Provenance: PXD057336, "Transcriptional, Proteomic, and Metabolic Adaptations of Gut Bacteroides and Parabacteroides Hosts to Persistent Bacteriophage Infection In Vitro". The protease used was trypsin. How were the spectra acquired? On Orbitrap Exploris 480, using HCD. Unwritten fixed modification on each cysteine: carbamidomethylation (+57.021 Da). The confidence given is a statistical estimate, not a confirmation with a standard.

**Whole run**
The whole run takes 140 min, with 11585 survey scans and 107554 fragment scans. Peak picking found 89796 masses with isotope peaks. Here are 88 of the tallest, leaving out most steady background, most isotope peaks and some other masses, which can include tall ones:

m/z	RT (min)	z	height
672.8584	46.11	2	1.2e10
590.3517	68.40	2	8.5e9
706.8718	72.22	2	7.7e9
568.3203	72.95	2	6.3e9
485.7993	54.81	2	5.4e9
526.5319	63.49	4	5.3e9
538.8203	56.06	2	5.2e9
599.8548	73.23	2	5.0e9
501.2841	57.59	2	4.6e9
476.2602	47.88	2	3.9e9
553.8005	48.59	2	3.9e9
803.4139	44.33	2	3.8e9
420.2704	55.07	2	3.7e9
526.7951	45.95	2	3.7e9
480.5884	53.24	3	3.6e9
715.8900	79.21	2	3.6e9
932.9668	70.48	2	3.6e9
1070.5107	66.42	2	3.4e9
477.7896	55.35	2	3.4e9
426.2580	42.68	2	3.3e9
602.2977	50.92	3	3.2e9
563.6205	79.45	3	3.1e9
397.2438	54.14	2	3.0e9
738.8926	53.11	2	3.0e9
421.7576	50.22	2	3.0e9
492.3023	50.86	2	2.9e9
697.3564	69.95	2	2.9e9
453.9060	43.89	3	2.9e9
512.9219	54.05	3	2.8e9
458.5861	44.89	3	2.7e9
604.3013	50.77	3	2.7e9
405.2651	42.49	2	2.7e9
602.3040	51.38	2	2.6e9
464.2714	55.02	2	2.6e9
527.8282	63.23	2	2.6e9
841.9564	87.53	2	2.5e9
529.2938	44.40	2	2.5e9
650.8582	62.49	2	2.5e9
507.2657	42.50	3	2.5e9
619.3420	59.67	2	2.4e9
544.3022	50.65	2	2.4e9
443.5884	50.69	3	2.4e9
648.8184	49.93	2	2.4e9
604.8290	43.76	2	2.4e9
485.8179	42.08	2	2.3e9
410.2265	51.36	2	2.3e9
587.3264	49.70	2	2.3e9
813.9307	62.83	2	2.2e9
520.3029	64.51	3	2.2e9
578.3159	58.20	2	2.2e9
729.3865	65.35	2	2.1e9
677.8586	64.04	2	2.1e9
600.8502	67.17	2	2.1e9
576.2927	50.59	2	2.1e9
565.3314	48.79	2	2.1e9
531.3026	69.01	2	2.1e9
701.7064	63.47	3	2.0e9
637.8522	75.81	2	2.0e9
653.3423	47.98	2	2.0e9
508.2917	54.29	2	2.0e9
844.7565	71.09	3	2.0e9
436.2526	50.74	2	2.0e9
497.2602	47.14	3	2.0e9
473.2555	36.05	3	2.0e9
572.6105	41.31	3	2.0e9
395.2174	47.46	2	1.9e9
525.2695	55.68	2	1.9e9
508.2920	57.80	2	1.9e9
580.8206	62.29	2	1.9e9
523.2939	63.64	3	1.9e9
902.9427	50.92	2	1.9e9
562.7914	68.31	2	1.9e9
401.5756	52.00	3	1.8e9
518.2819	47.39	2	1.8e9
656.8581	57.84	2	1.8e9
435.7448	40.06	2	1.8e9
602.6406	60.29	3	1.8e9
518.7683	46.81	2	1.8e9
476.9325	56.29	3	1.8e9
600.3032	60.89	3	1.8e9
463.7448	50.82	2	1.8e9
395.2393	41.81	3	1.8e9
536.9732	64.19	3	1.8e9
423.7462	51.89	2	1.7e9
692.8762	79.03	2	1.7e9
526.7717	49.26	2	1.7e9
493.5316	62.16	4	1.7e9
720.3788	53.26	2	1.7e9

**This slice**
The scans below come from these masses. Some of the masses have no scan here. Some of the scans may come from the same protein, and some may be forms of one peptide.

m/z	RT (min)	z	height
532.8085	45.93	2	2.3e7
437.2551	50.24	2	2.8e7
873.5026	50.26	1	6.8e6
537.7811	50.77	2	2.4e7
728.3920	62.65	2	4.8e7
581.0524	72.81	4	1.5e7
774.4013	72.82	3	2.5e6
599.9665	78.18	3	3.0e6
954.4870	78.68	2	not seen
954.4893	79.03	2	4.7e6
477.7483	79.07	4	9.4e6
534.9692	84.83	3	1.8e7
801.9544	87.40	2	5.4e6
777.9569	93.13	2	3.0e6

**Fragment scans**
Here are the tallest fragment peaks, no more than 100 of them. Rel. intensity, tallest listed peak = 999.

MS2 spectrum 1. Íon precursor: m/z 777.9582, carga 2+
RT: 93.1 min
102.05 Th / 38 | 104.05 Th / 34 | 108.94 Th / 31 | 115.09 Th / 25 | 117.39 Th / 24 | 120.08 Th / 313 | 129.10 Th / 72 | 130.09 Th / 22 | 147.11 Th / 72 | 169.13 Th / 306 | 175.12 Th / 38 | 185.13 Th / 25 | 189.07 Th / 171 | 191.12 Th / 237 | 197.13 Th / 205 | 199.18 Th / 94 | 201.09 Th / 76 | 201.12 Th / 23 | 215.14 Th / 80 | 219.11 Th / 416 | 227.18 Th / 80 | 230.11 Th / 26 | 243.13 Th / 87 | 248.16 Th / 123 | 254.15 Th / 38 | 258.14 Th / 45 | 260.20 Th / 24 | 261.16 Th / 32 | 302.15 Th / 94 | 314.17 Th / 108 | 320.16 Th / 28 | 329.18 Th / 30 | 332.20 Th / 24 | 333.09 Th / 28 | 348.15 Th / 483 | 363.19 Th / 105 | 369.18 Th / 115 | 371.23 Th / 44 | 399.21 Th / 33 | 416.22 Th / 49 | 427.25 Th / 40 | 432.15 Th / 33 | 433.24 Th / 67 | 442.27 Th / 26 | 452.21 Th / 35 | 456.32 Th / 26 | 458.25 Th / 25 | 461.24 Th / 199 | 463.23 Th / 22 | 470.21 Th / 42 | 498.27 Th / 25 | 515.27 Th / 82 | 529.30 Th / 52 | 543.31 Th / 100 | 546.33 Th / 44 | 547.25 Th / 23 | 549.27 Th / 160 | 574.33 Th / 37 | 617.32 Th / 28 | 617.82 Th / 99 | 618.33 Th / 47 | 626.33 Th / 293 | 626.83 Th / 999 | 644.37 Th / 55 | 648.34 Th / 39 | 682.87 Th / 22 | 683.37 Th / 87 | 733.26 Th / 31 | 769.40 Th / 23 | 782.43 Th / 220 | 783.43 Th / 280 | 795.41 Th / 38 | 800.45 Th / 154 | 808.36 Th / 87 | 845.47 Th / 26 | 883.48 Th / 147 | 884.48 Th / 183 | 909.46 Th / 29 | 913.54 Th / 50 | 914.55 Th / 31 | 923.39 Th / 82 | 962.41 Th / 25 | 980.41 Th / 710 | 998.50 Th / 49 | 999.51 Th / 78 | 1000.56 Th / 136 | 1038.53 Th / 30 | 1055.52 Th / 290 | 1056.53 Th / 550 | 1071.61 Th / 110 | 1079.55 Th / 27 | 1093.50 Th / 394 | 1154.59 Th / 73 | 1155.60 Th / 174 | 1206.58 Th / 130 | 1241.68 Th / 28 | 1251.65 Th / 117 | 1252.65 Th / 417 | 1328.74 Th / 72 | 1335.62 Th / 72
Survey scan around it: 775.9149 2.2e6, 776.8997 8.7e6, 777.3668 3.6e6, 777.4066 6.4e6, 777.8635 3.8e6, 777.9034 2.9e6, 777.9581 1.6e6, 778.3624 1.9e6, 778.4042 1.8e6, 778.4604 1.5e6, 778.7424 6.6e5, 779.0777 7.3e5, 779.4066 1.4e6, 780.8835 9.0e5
Potential peptides:
#1 LLSGLASLGVTPADIK (confidence 0.90)
Peak identities: y1-H2O (129.10), y1-NH3 (130.09), y1 (147.11), a2 (199.18), b2 (227.18), y2 (260.20), b4 (371.23), y5 (543.31), y6 (644.37), y8-H2O (782.43), y8-NH3 (783.43), y8 (800.45), y9 (913.54), y10 (1000.56), y11 (1071.61), y14 (1328.74)
Another precursor seems to contribute: FAELLGDCVWDTK/2 at m/z 777.36, with b2 (219.11), y2 (248.16), b3 (348.15), y3 (363.19), b4 (461.24), y4 (549.27), b5 (574.33), y5 (648.34), y6 (808.36), y7 (923.39), y8 (980.41), y9 (1093.50), y10 (1206.58), y11 (1335.62)

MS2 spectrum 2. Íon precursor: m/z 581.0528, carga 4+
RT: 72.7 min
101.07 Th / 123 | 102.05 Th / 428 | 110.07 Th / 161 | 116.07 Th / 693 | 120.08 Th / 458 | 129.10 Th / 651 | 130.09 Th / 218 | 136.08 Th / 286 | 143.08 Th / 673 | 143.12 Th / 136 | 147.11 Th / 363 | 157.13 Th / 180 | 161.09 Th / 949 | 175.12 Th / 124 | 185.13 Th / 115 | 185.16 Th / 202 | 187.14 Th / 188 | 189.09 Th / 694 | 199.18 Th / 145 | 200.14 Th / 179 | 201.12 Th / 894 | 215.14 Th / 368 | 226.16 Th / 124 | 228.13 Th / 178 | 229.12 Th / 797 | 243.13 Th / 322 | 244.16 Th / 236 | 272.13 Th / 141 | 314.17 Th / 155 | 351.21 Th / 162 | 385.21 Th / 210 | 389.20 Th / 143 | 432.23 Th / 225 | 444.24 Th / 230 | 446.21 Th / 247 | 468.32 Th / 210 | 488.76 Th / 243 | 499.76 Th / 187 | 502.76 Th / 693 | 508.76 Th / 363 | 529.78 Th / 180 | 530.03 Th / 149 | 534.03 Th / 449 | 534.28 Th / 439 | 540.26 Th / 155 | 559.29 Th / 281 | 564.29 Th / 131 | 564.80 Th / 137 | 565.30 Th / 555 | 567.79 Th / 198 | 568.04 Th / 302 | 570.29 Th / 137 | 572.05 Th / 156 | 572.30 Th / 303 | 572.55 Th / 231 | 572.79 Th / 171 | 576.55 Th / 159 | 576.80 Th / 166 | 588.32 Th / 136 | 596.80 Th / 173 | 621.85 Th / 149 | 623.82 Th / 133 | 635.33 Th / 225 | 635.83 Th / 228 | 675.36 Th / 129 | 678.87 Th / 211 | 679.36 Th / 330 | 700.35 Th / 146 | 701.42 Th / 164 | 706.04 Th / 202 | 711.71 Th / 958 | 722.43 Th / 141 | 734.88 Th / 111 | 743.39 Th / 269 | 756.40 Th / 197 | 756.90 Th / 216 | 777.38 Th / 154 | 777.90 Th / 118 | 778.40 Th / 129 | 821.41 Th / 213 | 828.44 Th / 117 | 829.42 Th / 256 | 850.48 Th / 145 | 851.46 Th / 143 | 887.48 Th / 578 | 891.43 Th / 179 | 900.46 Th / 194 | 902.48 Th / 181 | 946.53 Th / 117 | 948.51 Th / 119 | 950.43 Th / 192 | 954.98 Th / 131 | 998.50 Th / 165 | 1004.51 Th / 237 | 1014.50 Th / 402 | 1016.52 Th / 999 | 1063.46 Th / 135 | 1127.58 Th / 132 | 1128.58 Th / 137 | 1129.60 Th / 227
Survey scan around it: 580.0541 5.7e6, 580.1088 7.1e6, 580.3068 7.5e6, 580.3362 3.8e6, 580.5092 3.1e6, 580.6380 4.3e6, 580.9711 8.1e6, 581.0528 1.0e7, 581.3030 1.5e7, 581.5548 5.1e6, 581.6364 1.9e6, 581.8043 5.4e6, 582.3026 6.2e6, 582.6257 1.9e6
Potential peptides:
#1 STPKDHGLENLIEGELRPGMK (confidence 0.99)
Peak identities: imm(E) (102.05), imm(H) (110.07), y1-H2O (129.10), y1-NH3 (130.09), y1 (147.11), a2 (161.09), b2 (189.09), y6++ (351.21), y4 (432.23), y8++ (444.24), y9-H2O++ (499.76), y9++ (508.76), y19++++ (534.03), y19++++ 13C (534.28), b10++ (540.26), y20++++ (559.29), y10++ (565.30), precursor-H2O++++ (576.55), precursor-NH3++++ (576.80), y5 (588.32), b11++ (596.80), y11++ (621.85), y12++ (678.87), y18+++ (679.36), y6 (701.42), y19+++ (711.71), y13-NH3++ (734.88), y13++ (743.39), y15++ (828.44), y8 (887.48), y9-H2O (998.50), y9 (1016.52), y10 (1129.60)

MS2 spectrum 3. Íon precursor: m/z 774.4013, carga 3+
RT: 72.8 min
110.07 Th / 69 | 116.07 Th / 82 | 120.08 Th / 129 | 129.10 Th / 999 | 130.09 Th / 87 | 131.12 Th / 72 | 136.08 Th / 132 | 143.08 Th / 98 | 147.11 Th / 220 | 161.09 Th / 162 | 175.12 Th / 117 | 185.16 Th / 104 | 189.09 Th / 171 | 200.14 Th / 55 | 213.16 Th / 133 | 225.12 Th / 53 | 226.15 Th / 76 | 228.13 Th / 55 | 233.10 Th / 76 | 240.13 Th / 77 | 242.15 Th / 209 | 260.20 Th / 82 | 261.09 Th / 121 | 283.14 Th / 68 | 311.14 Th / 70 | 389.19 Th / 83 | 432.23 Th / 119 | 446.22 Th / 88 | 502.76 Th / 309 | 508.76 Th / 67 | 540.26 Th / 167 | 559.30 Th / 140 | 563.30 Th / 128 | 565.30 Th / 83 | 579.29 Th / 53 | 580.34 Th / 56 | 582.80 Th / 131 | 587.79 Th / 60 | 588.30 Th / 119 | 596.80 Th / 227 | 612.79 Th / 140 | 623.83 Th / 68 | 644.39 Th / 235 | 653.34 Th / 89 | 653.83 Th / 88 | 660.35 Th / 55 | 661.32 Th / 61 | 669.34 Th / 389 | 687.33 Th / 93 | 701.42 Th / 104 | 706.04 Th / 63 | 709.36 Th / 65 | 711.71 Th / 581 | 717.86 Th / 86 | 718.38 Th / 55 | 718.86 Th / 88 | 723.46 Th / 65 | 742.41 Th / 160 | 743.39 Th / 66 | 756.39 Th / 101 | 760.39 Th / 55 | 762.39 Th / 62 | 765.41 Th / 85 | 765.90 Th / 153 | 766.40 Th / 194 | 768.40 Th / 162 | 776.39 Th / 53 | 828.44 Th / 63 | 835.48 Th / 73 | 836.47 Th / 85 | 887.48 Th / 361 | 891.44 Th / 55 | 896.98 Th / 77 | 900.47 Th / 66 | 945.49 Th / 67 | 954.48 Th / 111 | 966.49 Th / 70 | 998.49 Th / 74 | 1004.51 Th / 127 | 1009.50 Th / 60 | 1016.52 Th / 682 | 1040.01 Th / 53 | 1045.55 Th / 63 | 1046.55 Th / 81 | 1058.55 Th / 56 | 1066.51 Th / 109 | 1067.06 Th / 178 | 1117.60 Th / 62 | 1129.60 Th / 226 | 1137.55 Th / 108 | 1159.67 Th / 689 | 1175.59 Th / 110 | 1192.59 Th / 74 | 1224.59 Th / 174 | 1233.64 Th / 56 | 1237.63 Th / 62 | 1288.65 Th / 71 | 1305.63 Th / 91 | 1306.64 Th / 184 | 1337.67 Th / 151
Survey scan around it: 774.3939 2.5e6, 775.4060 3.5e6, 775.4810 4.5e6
Same neutral mass as scan 2, at another charge and at about the same time. Recurring here: that scan's y8, y9, y9++, y10, y10++, y13++, y15++ and y19+++.
Potential peptides:
#1 STPKDHGLENLIEGELRPGMK (confidence 0.99)
Peak identities: imm(H) (110.07), y1-H2O (129.10), y1-NH3 (130.09), y1 (147.11), a2 (161.09), b2 (189.09), y4 (432.23), y9++ (508.76), b10++ (540.26), y10++ (565.30), b11-H2O++ (587.79), b11-NH3++ (588.30), b11++ (596.80), b12++ (653.34), y6 (701.42), b13-NH3++ (709.36), y19+++ (711.71), b13++ (717.86), y13++ (743.39), precursor-H2O+++ (768.40), y15++ (828.44), y8 (887.48), y16++ (896.98), b17++ (945.49), y17++ (954.48), y9-H2O (998.49), y9 (1016.52), y19-NH3++ (1058.55), y19++ (1067.06), y10 (1129.60), b11 (1192.59), b12-NH3 (1288.65)

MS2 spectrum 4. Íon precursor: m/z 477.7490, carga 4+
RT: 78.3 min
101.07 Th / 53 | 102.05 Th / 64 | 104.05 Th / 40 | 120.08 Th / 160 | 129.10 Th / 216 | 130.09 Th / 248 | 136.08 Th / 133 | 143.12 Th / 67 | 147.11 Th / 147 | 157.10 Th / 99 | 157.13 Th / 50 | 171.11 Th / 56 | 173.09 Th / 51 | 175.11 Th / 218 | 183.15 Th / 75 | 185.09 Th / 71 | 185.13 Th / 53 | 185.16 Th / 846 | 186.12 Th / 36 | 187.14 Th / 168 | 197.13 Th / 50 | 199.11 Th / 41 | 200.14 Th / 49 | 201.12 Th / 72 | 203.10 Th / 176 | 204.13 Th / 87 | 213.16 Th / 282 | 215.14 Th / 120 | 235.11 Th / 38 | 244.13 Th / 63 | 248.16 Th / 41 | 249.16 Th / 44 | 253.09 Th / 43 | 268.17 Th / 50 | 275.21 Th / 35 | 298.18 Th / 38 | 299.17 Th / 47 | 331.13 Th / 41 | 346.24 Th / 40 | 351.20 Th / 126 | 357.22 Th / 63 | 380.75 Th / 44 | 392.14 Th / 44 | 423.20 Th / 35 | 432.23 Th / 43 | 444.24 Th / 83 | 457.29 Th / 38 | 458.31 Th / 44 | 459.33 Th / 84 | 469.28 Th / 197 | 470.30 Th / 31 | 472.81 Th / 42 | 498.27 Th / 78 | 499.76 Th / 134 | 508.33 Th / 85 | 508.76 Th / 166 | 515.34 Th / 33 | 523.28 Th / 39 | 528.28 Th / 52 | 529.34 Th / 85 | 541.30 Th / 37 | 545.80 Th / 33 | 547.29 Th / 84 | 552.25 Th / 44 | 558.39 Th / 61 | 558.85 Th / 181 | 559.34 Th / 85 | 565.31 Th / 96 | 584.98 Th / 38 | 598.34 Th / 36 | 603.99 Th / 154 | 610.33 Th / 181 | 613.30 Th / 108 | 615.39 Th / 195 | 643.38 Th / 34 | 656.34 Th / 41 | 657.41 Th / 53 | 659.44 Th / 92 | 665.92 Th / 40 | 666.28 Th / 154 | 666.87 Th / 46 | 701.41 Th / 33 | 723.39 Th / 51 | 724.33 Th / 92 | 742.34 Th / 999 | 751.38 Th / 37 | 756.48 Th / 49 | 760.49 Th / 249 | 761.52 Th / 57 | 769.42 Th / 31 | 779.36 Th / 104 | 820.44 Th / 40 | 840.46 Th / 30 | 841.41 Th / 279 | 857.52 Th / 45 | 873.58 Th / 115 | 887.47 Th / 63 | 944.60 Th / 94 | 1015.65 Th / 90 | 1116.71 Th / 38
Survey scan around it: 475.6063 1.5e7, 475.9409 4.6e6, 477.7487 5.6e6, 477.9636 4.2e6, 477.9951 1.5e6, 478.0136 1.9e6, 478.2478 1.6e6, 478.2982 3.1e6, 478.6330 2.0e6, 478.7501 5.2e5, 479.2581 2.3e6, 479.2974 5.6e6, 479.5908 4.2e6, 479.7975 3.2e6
Compared with scan 3, the neutral mass is about 413.22 Da lighter. The peaks in common include scan 3's y1, y4, y6, y8, y9++ and y10++. Moved by the same mass: that scan's b11 to 779.36 (b7 here).
Potential peptides:
#1 DHGLENLIEGELRPGMK (confidence 0.90)
Peak identities: imm(E) (102.05), imm(M) (104.05), y1-H2O (129.10), y1-NH3 (130.09), y1 (147.11), b2 (253.09), y6++ (351.20), b4 (423.20), y4 (432.23), y8++ (444.24), y9-H2O++ (499.76), y9++ (508.76), b5 (552.25), y10++ (565.31), b6 (666.28), y6 (701.41), b7 (779.36), y8 (887.47)
Another precursor seems to contribute: TTLTAAITTVLAKK/3 at m/z 477.96, with b2 (203.10), y2 (275.21), y3 (346.24), y5 (558.39), y6 (659.44), y7 (760.49), y8 (873.58), y10 (1015.65)

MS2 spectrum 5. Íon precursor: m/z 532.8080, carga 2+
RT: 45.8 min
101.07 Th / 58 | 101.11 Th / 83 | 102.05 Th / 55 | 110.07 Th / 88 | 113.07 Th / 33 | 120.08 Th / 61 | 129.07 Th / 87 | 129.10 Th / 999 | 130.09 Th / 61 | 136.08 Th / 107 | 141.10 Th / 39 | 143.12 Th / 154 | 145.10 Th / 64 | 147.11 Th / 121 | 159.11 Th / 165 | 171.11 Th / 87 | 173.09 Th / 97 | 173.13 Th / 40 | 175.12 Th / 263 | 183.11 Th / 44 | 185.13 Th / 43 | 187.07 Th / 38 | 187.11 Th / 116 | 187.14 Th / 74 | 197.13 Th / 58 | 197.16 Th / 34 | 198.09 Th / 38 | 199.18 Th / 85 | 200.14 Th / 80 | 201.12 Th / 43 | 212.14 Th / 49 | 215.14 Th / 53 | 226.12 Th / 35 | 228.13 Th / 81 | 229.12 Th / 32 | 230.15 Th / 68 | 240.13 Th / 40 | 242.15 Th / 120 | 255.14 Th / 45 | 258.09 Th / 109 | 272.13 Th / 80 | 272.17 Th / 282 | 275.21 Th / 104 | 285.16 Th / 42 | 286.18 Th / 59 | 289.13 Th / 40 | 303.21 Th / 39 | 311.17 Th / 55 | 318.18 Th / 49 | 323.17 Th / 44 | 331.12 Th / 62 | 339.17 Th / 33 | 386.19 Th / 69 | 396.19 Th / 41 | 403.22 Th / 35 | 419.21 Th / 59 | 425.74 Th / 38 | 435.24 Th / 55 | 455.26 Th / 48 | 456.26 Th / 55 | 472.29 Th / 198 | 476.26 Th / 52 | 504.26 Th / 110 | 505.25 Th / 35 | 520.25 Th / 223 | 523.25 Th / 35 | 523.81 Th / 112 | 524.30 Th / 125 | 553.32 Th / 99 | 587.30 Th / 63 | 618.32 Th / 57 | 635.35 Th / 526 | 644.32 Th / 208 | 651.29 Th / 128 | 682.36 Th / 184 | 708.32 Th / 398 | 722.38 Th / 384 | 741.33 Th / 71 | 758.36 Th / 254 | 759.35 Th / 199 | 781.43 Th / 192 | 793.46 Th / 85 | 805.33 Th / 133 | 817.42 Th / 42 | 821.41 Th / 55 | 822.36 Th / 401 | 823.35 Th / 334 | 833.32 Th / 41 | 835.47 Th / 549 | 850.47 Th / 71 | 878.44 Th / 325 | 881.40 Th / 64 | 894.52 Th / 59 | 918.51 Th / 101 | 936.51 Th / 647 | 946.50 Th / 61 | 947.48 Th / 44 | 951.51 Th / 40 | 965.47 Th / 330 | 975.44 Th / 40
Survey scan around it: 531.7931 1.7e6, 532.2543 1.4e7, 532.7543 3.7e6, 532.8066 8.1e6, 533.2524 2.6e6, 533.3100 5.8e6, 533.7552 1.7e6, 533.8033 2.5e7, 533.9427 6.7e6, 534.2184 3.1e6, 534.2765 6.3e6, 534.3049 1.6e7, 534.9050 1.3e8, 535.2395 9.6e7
Potential peptides:
#1 KTLSYPSLR (confidence 0.99)
Peak identities: a1 (101.11), imm(Y) (136.08), y1 (175.12), b2-H2O (212.14), y4-NH3++ (228.13), b2 (230.15), y5++ (318.18), y4-NH3 (455.26), y4 (472.29), y5-NH3 (618.32), y5 (635.35), y6 (722.38), y7 (835.47), y8-H2O (918.51), y8 (936.51)
Another precursor seems to contribute: AGLNGMTM(ox)PR/2 at m/z 532.25, with b2 (129.07), b3 (242.15), y2 (272.17), y3 (419.21), y4 (520.25), y5 (651.29), y6 (708.32), y7 (822.36)

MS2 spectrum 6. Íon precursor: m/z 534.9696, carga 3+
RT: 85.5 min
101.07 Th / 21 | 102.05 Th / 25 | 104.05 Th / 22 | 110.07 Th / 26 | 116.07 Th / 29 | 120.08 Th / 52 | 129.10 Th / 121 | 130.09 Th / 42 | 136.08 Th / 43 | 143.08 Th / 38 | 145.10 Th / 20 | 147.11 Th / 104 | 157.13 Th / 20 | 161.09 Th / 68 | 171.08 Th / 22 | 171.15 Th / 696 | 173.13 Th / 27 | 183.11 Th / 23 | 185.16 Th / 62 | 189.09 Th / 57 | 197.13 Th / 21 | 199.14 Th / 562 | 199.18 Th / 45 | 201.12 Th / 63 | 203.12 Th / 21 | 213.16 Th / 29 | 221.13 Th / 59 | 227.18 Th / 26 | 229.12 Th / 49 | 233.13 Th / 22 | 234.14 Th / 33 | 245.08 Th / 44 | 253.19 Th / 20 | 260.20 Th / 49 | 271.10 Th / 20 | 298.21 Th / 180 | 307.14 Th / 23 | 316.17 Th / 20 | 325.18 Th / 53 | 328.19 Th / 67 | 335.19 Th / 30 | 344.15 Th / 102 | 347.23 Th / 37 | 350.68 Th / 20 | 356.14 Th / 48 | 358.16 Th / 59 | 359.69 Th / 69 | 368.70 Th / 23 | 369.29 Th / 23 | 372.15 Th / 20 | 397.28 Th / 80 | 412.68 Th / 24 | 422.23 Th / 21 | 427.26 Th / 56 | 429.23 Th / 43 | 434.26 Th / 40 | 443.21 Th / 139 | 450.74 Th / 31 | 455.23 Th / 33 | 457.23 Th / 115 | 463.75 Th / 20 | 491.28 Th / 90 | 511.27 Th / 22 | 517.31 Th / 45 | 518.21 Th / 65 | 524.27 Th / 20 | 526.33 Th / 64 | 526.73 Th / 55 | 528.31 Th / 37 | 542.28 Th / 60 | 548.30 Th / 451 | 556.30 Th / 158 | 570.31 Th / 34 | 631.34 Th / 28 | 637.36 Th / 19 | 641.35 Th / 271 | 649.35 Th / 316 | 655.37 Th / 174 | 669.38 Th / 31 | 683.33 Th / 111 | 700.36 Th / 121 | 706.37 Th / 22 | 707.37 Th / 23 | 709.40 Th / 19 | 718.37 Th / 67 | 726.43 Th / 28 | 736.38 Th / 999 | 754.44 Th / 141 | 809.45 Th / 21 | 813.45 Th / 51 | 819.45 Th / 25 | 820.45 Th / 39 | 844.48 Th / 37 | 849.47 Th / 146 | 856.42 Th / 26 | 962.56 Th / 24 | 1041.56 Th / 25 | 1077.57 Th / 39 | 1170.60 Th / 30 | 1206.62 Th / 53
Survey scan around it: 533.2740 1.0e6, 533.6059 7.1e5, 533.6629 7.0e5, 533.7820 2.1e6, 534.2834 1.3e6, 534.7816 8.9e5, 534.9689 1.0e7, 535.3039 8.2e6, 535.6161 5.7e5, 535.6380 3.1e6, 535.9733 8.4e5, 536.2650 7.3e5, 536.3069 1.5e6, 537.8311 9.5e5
Potential peptides:
#1 VVVVEDLISTGGSSLK (confidence 0.99)
Peak identities: imm(E) (102.05), y1-H2O (129.10), y1-NH3 (130.09), y1 (147.11), int. ST-CO (161.09), int. ST-H2O (171.08), a2 (171.15), int. IS-CO (173.13), int. IS-H2O (183.11), int. ST (189.09), b2 (199.14), int. IS (201.12), int. LI (227.18), int. VE (229.12), int. ED (245.08), y2 (260.20), b3 (298.21), y7-H2O++ (316.17), y7++ (325.18), int. VVE (328.19), int. VED (344.15), y3 (347.23), int. EDL (358.16), y8-H2O++ (359.69), y8++ (368.70), a4 (369.29), b4 (397.28), int. VVVE (427.26), int. DLIS (429.23), y4 (434.26), int. VVED (443.21), int. VEDL (457.23), y5 (491.28), y6 (548.30), y7-H2O (631.34), b6 (641.35), y7 (649.35), y8-H2O (718.37), y8 (736.38), b7 (754.44), y9 (849.47), y10 (962.56), y12 (1206.62)

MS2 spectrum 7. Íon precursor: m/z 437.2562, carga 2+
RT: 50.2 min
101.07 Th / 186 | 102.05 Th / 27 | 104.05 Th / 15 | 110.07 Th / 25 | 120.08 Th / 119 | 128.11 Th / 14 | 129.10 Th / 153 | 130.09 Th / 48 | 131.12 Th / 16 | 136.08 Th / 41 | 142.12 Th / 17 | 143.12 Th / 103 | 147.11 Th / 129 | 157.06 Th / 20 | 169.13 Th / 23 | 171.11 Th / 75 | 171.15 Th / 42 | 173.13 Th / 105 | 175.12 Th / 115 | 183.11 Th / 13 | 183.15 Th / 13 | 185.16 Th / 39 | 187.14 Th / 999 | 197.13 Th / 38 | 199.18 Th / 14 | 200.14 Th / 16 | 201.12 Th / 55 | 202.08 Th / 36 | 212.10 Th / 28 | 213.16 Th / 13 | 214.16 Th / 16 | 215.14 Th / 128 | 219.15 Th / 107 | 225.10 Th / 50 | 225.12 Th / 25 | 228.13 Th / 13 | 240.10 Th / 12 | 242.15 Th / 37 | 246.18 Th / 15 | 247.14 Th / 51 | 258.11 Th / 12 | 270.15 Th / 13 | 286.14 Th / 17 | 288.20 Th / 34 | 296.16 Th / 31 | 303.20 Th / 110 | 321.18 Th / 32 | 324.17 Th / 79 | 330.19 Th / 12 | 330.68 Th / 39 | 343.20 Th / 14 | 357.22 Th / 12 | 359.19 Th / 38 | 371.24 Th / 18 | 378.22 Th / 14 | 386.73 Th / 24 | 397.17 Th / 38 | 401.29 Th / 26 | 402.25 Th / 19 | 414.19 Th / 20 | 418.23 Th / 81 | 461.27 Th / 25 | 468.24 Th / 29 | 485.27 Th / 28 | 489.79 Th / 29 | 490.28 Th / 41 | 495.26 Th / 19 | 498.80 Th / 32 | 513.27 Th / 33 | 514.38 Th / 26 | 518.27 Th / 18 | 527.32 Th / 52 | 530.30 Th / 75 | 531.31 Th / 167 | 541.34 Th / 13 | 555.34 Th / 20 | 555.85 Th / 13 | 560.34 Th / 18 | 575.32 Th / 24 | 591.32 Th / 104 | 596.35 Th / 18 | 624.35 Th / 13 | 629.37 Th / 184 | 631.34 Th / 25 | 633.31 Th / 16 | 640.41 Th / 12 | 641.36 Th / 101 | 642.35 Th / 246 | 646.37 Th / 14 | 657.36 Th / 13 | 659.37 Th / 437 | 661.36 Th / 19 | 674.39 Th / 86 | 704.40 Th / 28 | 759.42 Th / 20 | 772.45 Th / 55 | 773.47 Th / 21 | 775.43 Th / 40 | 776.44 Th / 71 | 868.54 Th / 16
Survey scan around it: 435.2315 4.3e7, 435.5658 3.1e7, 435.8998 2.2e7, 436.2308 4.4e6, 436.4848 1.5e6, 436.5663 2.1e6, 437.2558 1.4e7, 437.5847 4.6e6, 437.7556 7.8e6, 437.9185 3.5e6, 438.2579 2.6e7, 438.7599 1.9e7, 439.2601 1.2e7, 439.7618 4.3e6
Potential peptides:
#1 TLQLDGVK (confidence 0.98)
Peak identities: imm(Q) (101.07), y1-H2O (129.10), y1-NH3 (130.09), y1 (147.11), a2 (187.14), b2-H2O (197.13), int. LQ-CO (214.16), b2 (215.14), int. LQ (242.15), y2 (246.18), y3 (303.20), y6-H2O++ (321.18), y6++ (330.19), b3 (343.20), y7-NH3++ (378.22), y7++ (386.73), y4 (418.23), y5 (531.31), y6-H2O (641.36), y6-NH3 (642.35), y6 (659.37), y7 (772.45)

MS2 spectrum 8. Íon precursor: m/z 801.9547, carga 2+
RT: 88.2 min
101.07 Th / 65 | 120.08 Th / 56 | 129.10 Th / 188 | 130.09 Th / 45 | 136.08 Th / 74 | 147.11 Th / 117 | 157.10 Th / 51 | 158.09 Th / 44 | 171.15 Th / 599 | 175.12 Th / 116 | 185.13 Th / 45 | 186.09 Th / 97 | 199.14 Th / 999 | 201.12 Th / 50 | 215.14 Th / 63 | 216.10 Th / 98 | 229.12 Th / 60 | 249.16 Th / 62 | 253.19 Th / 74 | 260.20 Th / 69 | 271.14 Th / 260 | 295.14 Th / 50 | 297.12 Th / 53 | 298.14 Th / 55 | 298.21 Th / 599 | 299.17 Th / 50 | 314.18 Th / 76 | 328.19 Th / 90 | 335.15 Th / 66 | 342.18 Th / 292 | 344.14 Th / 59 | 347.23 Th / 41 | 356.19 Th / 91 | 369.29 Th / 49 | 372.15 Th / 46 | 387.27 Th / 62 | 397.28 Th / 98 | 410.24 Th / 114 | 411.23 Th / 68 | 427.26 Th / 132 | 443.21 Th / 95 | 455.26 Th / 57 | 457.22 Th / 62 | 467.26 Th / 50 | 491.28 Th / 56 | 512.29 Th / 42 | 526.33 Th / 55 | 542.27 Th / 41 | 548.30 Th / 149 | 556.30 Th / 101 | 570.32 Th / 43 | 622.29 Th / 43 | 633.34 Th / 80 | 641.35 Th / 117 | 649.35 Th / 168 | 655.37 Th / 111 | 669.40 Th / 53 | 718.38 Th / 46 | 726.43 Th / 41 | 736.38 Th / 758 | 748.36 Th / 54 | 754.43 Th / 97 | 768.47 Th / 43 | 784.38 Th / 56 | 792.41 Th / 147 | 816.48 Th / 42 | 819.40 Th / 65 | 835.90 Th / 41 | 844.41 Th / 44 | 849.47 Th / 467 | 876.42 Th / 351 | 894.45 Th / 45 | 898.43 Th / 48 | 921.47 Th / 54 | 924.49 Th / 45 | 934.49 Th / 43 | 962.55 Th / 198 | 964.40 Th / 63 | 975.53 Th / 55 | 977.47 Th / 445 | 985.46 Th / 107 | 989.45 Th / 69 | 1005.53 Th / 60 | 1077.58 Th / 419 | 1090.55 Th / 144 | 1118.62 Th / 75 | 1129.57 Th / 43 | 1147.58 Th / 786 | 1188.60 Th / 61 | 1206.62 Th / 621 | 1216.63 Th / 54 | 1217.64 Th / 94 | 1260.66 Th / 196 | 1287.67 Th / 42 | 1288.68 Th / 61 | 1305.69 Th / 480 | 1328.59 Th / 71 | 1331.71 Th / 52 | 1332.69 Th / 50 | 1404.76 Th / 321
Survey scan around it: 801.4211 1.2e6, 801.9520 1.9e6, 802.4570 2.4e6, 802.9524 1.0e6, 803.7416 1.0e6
Same neutral mass as scan 6, in a different charge state, but 3 min later. Shared peaks include that scan's y3, y5, y6, y7, y8, y9, y10 and y12.
Potential peptides:
#1 VVVVEDLISTGGSSLK (confidence 0.99)
Peak identities: y1-H2O (129.10), y1-NH3 (130.09), y1 (147.11), a2 (171.15), b2 (199.14), int. IS (201.12), int. TGG (216.10), int. VE (229.12), y2 (260.20), b3 (298.21), int. VVE (328.19), int. VED (344.14), y3 (347.23), a4 (369.29), b4 (397.28), int. VVED (443.21), y5 (491.28), b5 (526.33), y6 (548.30), b6 (641.35), y7 (649.35), y8 (736.38), b7 (754.43), y9 (849.47), y10 (962.55), y11 (1077.58), y12-H2O (1188.60), y12 (1206.62), y13-H2O (1287.67), y13 (1305.69), y14 (1404.76)
Another precursor seems to contribute: GVNALGLTGADMDVIR/2 at m/z 801.42, with b2 (157.10), y1 (175.12), b3 (271.14), b4 (342.18), y3 (387.27), b5 (455.26), b6 (512.29), y5 (633.34), y6 (748.36), y7 (819.40), y8 (876.42), y9 (977.47), y10 (1090.55), y11 (1147.58), y12 (1260.66)

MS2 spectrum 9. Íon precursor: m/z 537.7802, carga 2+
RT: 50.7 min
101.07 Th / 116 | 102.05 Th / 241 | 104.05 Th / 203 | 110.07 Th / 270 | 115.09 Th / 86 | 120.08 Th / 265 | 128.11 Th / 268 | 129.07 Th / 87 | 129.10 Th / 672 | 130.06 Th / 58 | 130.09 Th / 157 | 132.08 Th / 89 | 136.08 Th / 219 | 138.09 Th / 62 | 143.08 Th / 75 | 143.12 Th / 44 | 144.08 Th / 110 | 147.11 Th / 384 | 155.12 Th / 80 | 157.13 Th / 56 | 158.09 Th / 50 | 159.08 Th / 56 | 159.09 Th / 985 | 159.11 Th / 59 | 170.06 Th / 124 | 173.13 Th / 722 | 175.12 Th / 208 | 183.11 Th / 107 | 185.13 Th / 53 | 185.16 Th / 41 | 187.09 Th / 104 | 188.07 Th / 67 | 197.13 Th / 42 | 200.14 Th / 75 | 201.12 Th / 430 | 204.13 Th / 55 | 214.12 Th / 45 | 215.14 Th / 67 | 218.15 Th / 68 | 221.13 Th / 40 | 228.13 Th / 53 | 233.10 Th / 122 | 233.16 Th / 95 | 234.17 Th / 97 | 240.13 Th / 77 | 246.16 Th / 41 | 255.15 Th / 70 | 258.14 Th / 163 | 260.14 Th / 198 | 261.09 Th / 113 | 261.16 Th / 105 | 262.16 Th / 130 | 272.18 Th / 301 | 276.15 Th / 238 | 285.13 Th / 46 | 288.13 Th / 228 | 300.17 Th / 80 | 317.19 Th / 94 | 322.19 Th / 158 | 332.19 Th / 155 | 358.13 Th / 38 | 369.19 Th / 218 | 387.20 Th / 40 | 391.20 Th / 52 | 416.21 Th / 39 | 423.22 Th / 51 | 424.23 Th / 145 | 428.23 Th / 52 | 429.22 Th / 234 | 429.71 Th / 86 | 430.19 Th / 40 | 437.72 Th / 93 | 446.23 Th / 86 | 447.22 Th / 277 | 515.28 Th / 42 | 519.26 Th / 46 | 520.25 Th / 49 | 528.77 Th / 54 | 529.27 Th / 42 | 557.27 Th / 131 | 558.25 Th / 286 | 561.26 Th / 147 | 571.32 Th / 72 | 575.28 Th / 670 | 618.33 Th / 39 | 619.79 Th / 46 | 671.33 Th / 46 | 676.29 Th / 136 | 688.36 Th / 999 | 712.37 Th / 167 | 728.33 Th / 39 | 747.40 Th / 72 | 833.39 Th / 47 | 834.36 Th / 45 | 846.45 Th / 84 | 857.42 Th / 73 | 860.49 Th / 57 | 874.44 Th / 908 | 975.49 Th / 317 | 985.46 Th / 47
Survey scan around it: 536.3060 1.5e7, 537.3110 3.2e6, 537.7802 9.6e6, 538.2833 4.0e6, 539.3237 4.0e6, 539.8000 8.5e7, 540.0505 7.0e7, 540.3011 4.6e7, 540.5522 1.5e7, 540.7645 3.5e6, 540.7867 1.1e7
Potential peptides:
#1 VTWIQDNAK (confidence 0.99)
Peak identities: imm(Q) (101.07), y1-H2O (129.10), y1-NH3 (130.09), y1 (147.11), imm(W) (159.09), a2 (173.13), b2-H2O (183.11), y2-H2O (200.14), b2 (201.12), y2 (218.15), int. TW-CO (260.14), int. WI-CO (272.18), int. TW (288.13), int. WI (300.17), y3 (332.19), int. QDN (358.13), b3-H2O (369.19), b3 (387.20), int. WIQ (428.23), y4-NH3 (430.19), y7++ (437.72), y4 (447.22), precursor-NH3++ (529.27), y5-H2O (557.27), y5-NH3 (558.25), y5 (575.28), y6-NH3 (671.33), y6 (688.36), b7 (857.42), y7 (874.44), y8 (975.49)

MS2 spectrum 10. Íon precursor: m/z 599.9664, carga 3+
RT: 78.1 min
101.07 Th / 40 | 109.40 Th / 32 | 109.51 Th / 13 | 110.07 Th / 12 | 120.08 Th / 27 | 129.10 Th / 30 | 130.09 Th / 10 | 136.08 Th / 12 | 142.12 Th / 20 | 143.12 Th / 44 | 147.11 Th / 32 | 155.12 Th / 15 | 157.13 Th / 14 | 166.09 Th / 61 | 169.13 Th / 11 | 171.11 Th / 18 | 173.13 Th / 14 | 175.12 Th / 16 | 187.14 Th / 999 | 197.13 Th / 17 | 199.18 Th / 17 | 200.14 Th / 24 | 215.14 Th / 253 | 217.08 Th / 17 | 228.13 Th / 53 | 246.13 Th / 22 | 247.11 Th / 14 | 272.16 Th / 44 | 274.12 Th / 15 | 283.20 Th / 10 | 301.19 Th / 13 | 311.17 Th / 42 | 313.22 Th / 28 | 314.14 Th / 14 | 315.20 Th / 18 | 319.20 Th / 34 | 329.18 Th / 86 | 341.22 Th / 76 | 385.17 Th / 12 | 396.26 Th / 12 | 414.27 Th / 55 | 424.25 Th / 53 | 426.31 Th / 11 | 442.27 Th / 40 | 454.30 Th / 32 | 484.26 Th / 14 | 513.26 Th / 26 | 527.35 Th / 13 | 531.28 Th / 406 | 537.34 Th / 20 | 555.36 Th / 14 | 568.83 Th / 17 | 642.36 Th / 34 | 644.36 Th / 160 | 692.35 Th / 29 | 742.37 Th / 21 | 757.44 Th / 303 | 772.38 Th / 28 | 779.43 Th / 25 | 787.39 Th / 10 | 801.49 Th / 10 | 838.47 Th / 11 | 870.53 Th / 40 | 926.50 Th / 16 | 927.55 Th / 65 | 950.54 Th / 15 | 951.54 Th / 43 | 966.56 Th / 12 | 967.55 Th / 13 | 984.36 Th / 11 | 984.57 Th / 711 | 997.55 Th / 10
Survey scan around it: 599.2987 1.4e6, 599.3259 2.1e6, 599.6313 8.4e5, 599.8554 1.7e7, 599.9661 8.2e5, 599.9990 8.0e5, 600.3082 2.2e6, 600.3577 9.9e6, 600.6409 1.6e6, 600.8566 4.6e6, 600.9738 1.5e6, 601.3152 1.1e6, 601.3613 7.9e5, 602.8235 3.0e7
Potential peptides:
#1 ENGLTMAGMHLPPPGFK via the M+1 peak (confidence 0.25)
Peak identities: imm(H) (110.07), imm(F) (120.08), y1-H2O (129.10), y1-NH3 (130.09), y1 (147.11), y6 (642.36), y13++ (692.35)

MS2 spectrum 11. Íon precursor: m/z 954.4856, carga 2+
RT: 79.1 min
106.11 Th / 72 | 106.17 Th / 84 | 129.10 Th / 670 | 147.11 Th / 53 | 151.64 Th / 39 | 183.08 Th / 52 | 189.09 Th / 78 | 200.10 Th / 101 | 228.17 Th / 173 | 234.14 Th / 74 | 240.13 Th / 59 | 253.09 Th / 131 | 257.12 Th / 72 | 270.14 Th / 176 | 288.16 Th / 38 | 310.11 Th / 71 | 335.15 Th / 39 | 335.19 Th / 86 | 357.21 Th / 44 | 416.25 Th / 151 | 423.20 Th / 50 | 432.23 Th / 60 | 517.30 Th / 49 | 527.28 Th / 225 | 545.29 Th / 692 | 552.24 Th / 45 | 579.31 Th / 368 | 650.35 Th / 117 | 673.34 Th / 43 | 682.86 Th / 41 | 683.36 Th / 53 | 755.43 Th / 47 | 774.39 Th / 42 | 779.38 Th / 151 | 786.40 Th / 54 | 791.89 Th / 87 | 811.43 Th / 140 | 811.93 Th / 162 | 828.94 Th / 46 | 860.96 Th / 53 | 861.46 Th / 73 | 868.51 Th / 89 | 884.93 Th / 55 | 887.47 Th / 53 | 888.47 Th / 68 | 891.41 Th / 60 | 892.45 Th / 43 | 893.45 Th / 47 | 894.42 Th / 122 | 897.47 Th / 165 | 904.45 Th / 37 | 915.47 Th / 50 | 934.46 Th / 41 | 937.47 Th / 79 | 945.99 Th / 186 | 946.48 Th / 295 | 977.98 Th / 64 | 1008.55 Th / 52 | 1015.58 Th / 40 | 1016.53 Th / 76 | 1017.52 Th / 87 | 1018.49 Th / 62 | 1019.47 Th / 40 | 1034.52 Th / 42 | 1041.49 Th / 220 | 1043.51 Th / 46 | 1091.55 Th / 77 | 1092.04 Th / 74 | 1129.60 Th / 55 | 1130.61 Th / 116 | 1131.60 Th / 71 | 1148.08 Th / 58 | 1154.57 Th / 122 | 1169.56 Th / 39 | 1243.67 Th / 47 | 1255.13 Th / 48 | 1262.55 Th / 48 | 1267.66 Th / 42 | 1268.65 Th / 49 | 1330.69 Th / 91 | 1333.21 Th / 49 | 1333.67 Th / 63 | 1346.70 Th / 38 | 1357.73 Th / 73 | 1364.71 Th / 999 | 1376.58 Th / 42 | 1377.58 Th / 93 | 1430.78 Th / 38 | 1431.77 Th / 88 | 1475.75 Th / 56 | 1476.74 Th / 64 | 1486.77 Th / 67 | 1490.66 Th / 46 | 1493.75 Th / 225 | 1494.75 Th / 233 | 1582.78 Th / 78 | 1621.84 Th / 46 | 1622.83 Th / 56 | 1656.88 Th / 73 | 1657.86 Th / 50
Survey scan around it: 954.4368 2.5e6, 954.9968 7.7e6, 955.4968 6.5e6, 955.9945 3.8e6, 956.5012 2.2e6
The same neutral mass as scan 4, in a different charge state. Recurring here: that scan's b2, b4, b5, y1, y4 and y8.
Potential peptides:
#1 DHGLENLIEGELRPGMK (confidence 0.90)
Peak identities: y1-H2O (129.10), y1 (147.11), b2 (253.09), b3 (310.11), b4 (423.20), y4 (432.23), b5 (552.24), y8 (887.47), b8 (892.45), b8 13C (893.45), y9 (1016.53), y10 (1129.60), b13 (1476.74)
Another precursor seems to contribute: TSVKEPLLFDEAPFTSK/2 at m/z 955.00, with b2 (189.09), y2 (234.14), y3 (335.19), b4 (416.25), b5 (545.29), y5 (579.31), y6 (650.35), b7 (755.43), b8 (868.51), y8 (894.42), b9 (1015.58), y9 (1041.49), b10 (1130.61), y10 (1154.57), y11 (1267.66), b12 (1330.69), y12 (1364.71), y13 (1493.75), y14 (1621.84)

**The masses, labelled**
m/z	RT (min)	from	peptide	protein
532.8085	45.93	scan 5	KTLSYPSLR	pyrE
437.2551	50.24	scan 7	TLQLDGVK	MBL fold metallo-hydrolase (A0A415A8X2)
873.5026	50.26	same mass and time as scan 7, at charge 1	TLQLDGVK	MBL fold metallo-hydrolase (A0A415A8X2)
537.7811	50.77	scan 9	VTWIQDNAK	MBL fold metallo-hydrolase (A0A415A8X2)
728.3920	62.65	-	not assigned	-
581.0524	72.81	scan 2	STPKDHGLENLIEGELRPGMK	pyrE
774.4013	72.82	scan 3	STPKDHGLENLIEGELRPGMK	pyrE
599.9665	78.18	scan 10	ENGLTMAGMHLPPPGFK via the M+1 peak (only a guess)	MBL fold metallo-hydrolase (A0A415A8X2), if the peptide is right
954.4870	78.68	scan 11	DHGLENLIEGELRPGMK	pyrE
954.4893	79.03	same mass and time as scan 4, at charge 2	DHGLENLIEGELRPGMK	pyrE
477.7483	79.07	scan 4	DHGLENLIEGELRPGMK	pyrE
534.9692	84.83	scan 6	VVVVEDLISTGGSSLK	pyrE
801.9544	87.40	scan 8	VVVVEDLISTGGSSLK	pyrE
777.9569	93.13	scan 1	LLSGLASLGVTPADIK	MBL fold metallo-hydrolase (A0A415A8X2)

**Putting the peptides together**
- Scans 1, 7 and 9: 3 peptides of MBL fold metallo-hydrolase (DWZ95_15720, A0A415A8X2, Bacteroides intestinalis). These scans cover residues 47-63 and 118-133 of its 285 residues. Scan 10 may belong here too.
- Scans 2, 3, 4, 5, 6, 8 and 11: 4 peptides of Orotate phosphoribosyltransferase (pyrE, Q8A1D5, Bacteroides thetaiotaomicron). These scans cover residues 42-50 and 98-134 of its 212 residues.